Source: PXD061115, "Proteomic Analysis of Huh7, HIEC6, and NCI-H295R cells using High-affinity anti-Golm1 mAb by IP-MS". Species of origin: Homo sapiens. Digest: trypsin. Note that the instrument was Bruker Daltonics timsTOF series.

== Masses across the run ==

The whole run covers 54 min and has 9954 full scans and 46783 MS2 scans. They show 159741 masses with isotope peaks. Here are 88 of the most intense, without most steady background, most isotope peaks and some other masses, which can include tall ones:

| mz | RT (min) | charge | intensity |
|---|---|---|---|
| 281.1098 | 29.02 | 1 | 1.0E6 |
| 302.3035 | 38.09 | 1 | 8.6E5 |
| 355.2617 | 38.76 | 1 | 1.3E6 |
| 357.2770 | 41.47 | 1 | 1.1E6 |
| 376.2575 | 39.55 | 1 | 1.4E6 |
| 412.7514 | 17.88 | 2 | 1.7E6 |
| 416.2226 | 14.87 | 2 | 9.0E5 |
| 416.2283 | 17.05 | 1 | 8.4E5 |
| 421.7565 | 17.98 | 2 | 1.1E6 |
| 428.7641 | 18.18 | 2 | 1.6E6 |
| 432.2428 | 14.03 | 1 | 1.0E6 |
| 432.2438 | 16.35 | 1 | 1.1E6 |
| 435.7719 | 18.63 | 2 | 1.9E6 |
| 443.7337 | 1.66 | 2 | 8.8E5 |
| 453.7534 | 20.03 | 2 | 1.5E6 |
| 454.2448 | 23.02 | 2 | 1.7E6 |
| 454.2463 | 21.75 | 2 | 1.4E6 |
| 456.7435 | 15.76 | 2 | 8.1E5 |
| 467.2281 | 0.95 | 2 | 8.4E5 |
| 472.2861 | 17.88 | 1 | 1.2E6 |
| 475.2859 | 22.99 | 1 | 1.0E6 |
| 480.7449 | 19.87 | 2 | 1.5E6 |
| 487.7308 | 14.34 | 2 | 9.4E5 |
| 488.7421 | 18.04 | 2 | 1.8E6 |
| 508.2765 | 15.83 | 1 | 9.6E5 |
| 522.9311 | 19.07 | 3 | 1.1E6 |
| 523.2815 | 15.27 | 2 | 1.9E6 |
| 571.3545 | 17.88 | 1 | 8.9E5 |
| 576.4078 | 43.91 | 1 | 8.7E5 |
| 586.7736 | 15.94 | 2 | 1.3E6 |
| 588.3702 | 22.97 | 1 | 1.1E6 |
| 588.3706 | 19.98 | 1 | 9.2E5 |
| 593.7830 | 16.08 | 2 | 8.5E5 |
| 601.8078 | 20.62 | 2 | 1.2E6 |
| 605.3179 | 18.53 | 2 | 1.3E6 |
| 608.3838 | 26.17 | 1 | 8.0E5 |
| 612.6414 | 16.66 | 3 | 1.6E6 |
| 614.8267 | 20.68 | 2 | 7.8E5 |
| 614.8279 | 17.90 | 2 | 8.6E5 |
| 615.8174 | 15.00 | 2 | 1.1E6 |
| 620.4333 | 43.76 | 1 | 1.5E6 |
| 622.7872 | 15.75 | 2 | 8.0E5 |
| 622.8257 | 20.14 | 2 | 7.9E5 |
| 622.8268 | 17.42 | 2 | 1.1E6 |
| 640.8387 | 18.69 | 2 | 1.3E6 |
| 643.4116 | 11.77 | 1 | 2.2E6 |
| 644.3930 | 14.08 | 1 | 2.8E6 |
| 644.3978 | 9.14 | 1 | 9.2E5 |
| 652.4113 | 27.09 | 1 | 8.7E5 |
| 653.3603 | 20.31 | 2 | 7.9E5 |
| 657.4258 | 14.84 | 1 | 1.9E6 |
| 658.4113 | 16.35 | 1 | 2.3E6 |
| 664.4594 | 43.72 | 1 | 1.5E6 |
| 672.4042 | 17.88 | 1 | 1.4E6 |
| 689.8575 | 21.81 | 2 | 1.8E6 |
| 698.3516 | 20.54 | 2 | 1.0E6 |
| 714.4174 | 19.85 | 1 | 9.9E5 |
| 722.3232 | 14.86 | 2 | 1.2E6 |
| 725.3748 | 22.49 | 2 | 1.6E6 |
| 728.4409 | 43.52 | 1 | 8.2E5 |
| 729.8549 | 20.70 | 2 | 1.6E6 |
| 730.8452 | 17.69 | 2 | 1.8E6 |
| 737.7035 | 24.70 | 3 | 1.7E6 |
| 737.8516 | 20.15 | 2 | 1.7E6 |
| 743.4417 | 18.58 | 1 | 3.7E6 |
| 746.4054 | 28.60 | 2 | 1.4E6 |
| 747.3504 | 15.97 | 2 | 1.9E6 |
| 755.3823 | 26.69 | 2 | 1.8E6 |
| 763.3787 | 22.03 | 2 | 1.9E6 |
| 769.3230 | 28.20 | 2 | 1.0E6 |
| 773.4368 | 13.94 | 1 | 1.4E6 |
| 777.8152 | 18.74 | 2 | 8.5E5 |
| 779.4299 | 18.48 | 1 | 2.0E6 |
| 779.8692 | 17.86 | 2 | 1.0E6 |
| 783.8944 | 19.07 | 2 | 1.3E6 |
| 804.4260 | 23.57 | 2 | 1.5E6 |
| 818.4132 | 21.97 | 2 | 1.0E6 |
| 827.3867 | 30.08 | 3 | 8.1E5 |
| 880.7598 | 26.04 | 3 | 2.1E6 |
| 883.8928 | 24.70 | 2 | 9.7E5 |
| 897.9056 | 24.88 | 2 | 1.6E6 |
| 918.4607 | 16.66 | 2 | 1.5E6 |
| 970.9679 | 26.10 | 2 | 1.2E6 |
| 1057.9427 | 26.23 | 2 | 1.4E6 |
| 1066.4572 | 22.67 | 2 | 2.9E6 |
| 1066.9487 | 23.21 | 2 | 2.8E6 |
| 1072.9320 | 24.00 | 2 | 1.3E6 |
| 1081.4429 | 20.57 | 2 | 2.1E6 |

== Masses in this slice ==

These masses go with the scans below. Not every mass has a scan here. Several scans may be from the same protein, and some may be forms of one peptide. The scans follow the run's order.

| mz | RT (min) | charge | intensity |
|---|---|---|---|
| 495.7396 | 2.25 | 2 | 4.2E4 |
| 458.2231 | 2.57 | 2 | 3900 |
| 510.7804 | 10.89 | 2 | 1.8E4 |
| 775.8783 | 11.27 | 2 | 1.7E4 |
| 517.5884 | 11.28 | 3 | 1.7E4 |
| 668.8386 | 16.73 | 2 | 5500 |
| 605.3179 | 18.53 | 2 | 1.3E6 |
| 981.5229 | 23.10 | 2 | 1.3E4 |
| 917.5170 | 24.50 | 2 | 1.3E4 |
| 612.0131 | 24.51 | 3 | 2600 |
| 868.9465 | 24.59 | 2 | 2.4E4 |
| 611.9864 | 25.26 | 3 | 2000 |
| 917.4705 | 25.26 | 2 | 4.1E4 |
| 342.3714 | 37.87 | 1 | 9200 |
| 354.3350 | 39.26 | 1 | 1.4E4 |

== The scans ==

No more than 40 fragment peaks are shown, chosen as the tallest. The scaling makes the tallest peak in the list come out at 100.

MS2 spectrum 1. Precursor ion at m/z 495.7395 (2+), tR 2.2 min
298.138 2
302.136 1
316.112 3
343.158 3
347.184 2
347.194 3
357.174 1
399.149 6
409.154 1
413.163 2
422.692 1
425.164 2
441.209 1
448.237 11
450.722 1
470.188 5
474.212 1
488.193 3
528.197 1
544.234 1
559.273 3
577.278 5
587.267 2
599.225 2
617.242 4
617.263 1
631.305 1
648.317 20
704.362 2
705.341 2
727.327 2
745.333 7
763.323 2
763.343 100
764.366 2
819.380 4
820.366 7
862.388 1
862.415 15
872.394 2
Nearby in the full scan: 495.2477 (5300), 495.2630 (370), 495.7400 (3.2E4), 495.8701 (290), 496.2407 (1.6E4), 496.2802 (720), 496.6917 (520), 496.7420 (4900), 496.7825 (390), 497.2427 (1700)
Peptide call: [Carbamidomethyl]-AVDAETAEK (0.85); or other (0.15)
From: Immunoglobulin G-binding protein G (spg, P06654, Streptococcus sp.), a common contaminant
Labelled peaks: 316.11 is int(DAE), 343.16 is b3, 347.19 is y3, 448.24 is y4, 559.27 is y5-H2O, 577.28 is y5, 648.32 is y6, 745.33 is y7-H2O, 763.34 is y7, 862.42 is y8

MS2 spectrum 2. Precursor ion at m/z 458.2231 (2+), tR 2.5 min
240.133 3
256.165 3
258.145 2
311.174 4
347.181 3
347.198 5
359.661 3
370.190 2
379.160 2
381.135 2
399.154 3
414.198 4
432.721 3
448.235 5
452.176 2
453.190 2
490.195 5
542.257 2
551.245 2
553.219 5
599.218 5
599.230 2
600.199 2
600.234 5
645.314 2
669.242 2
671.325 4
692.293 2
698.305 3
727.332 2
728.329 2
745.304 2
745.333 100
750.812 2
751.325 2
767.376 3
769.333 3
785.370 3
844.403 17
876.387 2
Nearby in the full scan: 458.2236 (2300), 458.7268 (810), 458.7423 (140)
Peptide call: AVD[Dehydrated]AETAEK (0.60); or AVDAE[Dehydrated]TAEK (0.25); or other (0.15)
From: Immunoglobulin G-binding protein G (spg, P06654, Streptococcus sp.), a common contaminant
Labelled peaks, assuming the first: 240.13 is a3, 258.15 is y2-H2O, 448.24 is y4, 551.25 is b6-H2O, 745.33 is y7, 751.33 is b8-H2O, 769.33 is b8, 844.40 is y8

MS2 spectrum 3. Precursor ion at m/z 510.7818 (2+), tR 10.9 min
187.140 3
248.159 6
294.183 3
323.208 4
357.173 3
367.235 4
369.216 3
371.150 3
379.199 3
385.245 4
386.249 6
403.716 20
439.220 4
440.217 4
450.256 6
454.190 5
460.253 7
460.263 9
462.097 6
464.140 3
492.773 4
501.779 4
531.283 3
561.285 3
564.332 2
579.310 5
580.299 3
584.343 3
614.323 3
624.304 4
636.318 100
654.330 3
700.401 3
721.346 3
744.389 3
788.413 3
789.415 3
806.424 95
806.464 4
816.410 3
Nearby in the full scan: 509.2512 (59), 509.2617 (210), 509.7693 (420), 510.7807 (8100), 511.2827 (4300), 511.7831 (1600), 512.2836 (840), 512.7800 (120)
Peptide call: TLK[Acetyl]GETTTK (0.99)
From: Immunoglobulin G-binding protein G (spg, P06654, Streptococcus sp.), a common contaminant
Labelled peaks: 248.16 is y2, 367.24 is b3-H2O, 385.25 is b3, 403.72 is y7 2+, 450.26 is y4, 460.26 is y8 2+, 501.78 is precursor-H2O 2+, 561.29 is y5-H2O, 636.32 is y6, 788.41 is y7-H2O, 806.42 is y7

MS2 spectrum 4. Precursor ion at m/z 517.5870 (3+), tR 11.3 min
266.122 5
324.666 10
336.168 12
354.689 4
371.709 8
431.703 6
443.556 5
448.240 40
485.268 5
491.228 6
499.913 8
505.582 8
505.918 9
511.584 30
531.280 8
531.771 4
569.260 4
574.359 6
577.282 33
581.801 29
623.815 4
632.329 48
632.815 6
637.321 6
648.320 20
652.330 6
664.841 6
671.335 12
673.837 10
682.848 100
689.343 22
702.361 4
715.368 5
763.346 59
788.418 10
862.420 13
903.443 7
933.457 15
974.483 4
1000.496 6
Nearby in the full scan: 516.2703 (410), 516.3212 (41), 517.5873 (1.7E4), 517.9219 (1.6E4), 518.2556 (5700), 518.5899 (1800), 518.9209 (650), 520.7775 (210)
Against scan 1, the neutral mass is about 560.27 Da heavier. Shared peaks include scan 1's y4, y5, y6, y7 and y8. Shifted by that mass: that scan's b3 to 903.44 (b9 here).
Peptide call: GETTTKAVDAETAEK (0.99)
From: Immunoglobulin G-binding protein G (spg, P06654, Streptococcus sp.), a common contaminant
Labelled peaks: 324.67 is y6 2+, 336.17 is b7-H2O 2+, 431.70 is y8 2+, 448.24 is y4, 511.58 is precursor-H2O 3+, 531.28 is y10 2+, 577.28 is y5, 581.80 is y11 2+, 623.82 is y12-NH3 2+, 632.33 is y12 2+, 648.32 is y6, 671.34 is b7-H2O, 673.84 is y13-H2O 2+, 682.85 is y13 2+, 689.34 is b7, 763.35 is y7, 788.42 is b8, 862.42 is y8, 903.44 is b9, 933.46 is y9, 974.48 is b10

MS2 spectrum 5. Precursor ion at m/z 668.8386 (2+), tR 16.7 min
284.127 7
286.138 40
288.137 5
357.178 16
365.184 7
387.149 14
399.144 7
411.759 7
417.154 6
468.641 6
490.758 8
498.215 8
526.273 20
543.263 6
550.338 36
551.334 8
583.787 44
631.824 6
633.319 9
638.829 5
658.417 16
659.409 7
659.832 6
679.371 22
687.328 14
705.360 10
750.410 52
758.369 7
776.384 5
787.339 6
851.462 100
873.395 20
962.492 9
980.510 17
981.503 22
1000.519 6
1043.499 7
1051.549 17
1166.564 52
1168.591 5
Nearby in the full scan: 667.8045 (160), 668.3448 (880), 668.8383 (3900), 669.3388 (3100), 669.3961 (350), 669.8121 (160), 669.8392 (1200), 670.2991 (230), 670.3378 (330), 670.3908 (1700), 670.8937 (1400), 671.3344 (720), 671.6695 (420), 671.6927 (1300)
Peptide call: AVDAETAEK[Carbamidomethyl]AFK (0.70); or other (0.30)
From: Immunoglobulin G-binding protein G (spg, P06654, Streptococcus sp.), a common contaminant, if the peptide is right
Labelled peaks: 286.14 is b3, 357.18 is b4, 490.76 is y8 2+, 526.27 is y9 2+, 550.34 is y4, 583.79 is y10 2+, 633.32 is y11 2+, 659.83 is precursor-H2O 2+, 679.37 is y5, 750.41 is y6, 787.34 is b8, 851.46 is y7, 962.49 is y8-H2O, 980.51 is y8, 1043.50 is b10, 1051.55 is y9, 1166.56 is y10

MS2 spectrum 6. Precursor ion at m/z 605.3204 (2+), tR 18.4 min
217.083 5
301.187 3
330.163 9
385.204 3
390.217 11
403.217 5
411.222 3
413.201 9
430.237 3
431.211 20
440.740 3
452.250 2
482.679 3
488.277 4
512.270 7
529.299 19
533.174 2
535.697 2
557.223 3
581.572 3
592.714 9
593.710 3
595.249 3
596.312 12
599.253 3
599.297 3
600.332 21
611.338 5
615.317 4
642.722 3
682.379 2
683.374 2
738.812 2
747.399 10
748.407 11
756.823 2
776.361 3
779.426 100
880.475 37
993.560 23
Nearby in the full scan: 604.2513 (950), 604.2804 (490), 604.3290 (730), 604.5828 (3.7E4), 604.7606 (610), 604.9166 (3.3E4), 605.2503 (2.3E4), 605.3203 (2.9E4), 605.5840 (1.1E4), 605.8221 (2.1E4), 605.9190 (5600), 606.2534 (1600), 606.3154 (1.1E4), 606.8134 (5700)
Peptide call: SELTPAVTTYK (0.99)
From: Immunoglobulin G-binding protein G (spg, P06654, Streptococcus sp.), a common contaminant
Labelled peaks: 217.08 is b2, 330.16 is b3, 390.22 is y7 2+, 403.22 is a4, 411.22 is y3, 413.20 is b4-H2O, 431.21 is b4, 440.74 is y8 2+, 488.28 is y9-H2O 2+, 512.27 is y4, 596.31 is precursor-H2O 2+, 599.30 is b6, 611.34 is y5, 682.38 is y6, 779.43 is y7, 880.48 is y8, 993.56 is y9

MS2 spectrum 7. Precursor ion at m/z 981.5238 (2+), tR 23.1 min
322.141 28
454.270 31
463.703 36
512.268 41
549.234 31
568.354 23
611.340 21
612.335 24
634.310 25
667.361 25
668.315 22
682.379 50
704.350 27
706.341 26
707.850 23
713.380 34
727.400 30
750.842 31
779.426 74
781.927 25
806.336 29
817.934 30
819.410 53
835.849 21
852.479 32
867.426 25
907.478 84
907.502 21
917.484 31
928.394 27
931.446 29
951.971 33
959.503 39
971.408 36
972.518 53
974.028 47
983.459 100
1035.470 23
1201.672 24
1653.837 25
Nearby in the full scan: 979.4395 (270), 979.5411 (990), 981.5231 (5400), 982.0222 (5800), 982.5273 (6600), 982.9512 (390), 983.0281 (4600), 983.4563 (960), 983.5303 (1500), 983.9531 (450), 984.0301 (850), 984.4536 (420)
Peptide call: KPEVIDASELTPAVTTYK (0.50); or other (0.50)
From: Immunoglobulin G-binding protein G (spg, P06654, Streptococcus sp.), a common contaminant, if the peptide is right
Labelled peaks: 454.27 is b4, 512.27 is y4, 611.34 is y5, 667.36 is b13-H2O 2+, 682.38 is b6, 779.43 is y7, 817.93 is b16-H2O 2+, 917.48 is y17 2+, 972.52 is precursor-H2O 2+

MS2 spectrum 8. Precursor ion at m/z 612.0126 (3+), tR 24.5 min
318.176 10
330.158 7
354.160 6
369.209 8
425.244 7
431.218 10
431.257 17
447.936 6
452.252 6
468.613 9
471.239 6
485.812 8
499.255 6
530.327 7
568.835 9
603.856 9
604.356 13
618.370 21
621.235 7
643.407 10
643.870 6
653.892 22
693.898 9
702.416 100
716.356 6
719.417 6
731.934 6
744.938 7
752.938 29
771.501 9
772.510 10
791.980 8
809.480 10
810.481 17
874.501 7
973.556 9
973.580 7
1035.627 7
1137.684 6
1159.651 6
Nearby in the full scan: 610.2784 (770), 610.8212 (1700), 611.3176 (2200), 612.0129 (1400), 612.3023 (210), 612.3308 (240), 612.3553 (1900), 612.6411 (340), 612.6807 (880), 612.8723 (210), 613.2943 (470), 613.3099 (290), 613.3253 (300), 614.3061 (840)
Relative to scan 6, this peptide measures about 624.39 Da heavier. Shared peaks include that scan's b4. Shifted by that mass, divided by the ion's charge: scan 6's y3 to 1035.63 (y9 here), y7 2+ to 702.42 (y13 2+ here), y8 2+ to 752.94 (y14 2+ here).
Peptide call: SELTPAVTTYKLVINGK (0.99)
From: Immunoglobulin G-binding protein G (spg, P06654, Streptococcus sp.), a common contaminant
Labelled peaks: 318.18 is y3, 369.21 is int(TPAV), 431.22 is b4, 431.26 is y4, 530.33 is y5, 568.84 is y10 2+, 618.37 is y11 2+, 643.41 is y6, 653.89 is y12 2+, 693.90 is y13-NH3 2+, 702.42 is y13 2+, 752.94 is y14 2+, 771.50 is y7, 809.48 is y15 2+, 1035.63 is y9

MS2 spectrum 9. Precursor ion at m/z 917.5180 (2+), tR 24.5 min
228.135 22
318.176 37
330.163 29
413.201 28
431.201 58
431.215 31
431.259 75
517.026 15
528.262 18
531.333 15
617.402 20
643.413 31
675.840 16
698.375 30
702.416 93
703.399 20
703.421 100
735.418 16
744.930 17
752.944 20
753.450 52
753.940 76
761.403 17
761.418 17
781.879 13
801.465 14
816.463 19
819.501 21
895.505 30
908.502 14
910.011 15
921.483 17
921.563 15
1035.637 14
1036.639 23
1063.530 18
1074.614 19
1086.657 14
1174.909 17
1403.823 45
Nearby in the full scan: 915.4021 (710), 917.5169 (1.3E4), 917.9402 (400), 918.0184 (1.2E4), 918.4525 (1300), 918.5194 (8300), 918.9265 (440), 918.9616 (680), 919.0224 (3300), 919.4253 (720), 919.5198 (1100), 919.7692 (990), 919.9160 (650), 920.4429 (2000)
Same neutral mass as scan 8, at another charge and at about the same time. The peaks in common include scan 8's b4, y3, y4, y6, y9, y13 2+ and y14 2+.
Peptide call: SELTPAVTTYKLVINGK (0.99)
From: Immunoglobulin G-binding protein G (spg, P06654, Streptococcus sp.), a common contaminant
Labelled peaks: 228.14 is int(IN), 318.18 is y3, 330.16 is b3, 413.20 is b4-H2O, 431.22 is b4, 431.26 is y4, 528.26 is b5, 643.41 is y6, 698.38 is b7, 702.42 is y13 2+, 752.94 is y14 2+, 908.50 is precursor-H2O 2+, 1035.64 is y9, 1063.53 is b10, 1403.82 is y13

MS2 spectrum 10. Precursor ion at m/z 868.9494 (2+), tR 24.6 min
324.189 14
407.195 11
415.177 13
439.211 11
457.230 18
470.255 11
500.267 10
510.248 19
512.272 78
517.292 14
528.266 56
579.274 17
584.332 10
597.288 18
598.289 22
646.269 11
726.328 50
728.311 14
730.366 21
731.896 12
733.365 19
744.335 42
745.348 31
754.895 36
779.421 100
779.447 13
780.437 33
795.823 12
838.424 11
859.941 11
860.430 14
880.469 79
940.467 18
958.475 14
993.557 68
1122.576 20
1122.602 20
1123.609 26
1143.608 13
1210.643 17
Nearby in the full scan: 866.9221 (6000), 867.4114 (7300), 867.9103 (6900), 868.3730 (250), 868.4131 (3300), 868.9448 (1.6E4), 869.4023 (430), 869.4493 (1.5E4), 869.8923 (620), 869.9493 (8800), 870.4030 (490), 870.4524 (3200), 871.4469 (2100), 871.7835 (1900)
Relative to scan 6, the neutral mass is about 527.26 Da heavier. Recurring here: that scan's y4, y7, y8 and y9. Moved by the same mass: that scan's b2 to 744.34 (b7 here), b4 to 958.48 (b9 here).
Peptide call: EVIDASELTPAVTTYK (0.99)
From: Immunoglobulin G-binding protein G (spg, P06654, Streptococcus sp.), a common contaminant
Labelled peaks: 324.19 is b3-H2O, 439.21 is b4-H2O, 457.23 is b4, 500.27 is a5, 510.25 is b5-H2O, 512.27 is y4, 528.27 is b5, 597.29 is b6-H2O, 726.33 is b7-H2O, 744.34 is b7, 754.90 is y14 2+, 779.42 is y7, 859.94 is precursor-H2O 2+, 860.43 is precursor-NH3 2+, 880.47 is y8, 940.47 is b9-H2O, 958.48 is b9, 993.56 is y9, 1122.60 is y10, 1123.61 is y10 isotope

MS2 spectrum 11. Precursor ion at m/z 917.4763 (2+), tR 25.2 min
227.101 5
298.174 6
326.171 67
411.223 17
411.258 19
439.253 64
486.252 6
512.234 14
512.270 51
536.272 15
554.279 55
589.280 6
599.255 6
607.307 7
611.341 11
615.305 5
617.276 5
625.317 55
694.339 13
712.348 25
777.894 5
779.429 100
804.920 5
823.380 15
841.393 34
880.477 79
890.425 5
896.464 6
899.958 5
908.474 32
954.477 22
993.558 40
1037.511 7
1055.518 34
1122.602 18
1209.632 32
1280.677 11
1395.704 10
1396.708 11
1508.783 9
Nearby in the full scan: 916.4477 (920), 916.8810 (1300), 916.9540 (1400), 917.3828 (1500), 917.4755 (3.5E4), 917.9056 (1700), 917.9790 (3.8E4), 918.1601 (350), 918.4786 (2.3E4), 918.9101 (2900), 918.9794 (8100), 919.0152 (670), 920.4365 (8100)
Compared with scan 10, the neutral mass is about 97.05 Da heavier. Recurring here: scan 10's y4, y7, y8, y9 and y10. Shifted by that mass: scan 10's b4 to 554.28 (b5 here), b5 to 625.32 (b6 here), b7 to 841.39 (b8 here), b9 to 1055.52 (b10 here).
Peptide call: PEVIDASELTPAVTTYK (0.99)
From: Immunoglobulin G-binding protein G (spg, P06654, Streptococcus sp.), a common contaminant
Labelled peaks: 227.10 is b2, 298.17 is a3, 326.17 is b3, 411.22 is y3, 411.26 is a4, 439.25 is b4, 512.27 is y4, 536.27 is b5-H2O, 554.28 is b5, 607.31 is b6-H2O, 611.34 is y5, 625.32 is b6, 694.34 is b7-H2O, 712.35 is b7, 779.43 is y7, 823.38 is b8-H2O, 841.39 is b8, 880.48 is y8, 908.47 is precursor-H2O 2+, 954.48 is b9, 993.56 is y9, 1037.51 is b10-H2O, 1055.52 is b10, 1122.60 is y10, 1209.63 is y11, 1280.68 is y12, 1395.70 is y13, 1396.71 is y13 isotope, 1508.78 is y14

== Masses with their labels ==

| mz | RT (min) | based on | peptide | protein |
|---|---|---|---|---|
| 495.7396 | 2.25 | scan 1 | [Carbamidomethyl]-AVDAETAEK | spg of Streptococcus sp., a contaminant |
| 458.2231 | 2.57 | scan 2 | AVD[Dehydrated]AETAEK (site uncertain) | spg of Streptococcus sp., a contaminant |
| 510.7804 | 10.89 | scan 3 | TLK[Acetyl]GETTTK | spg of Streptococcus sp., a contaminant |
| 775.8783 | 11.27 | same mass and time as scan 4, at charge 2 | GETTTKAVDAETAEK | spg of Streptococcus sp., a contaminant |
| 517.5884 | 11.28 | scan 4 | GETTTKAVDAETAEK | spg of Streptococcus sp., a contaminant |
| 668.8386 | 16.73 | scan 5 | AVDAETAEK[Carbamidomethyl]AFK (uncertain) | spg of Streptococcus sp., a contaminant, if the peptide is right |
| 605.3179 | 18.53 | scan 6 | SELTPAVTTYK | spg of Streptococcus sp., a contaminant |
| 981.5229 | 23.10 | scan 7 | KPEVIDASELTPAVTTYK (only a guess) | spg of Streptococcus sp., a contaminant, if the peptide is right |
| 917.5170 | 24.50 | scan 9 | SELTPAVTTYKLVINGK | spg of Streptococcus sp., a contaminant |
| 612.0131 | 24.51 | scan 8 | SELTPAVTTYKLVINGK | spg of Streptococcus sp., a contaminant |
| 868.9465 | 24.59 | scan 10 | EVIDASELTPAVTTYK | spg of Streptococcus sp., a contaminant |
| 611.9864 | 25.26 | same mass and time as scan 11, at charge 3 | PEVIDASELTPAVTTYK | spg of Streptococcus sp., a contaminant |
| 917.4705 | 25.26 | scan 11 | PEVIDASELTPAVTTYK | spg of Streptococcus sp., a contaminant |
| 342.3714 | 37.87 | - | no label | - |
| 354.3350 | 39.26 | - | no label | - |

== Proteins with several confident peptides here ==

- Scans 1, 2, 3, 4, 6, 8, 9, 10 and 11: 7 peptides of Immunoglobulin G-binding protein G (spg, P06654, Streptococcus sp.), a common contaminant. These scans cover residues 284-324 of its 448 residues. Scans 5 and 7 may belong here too.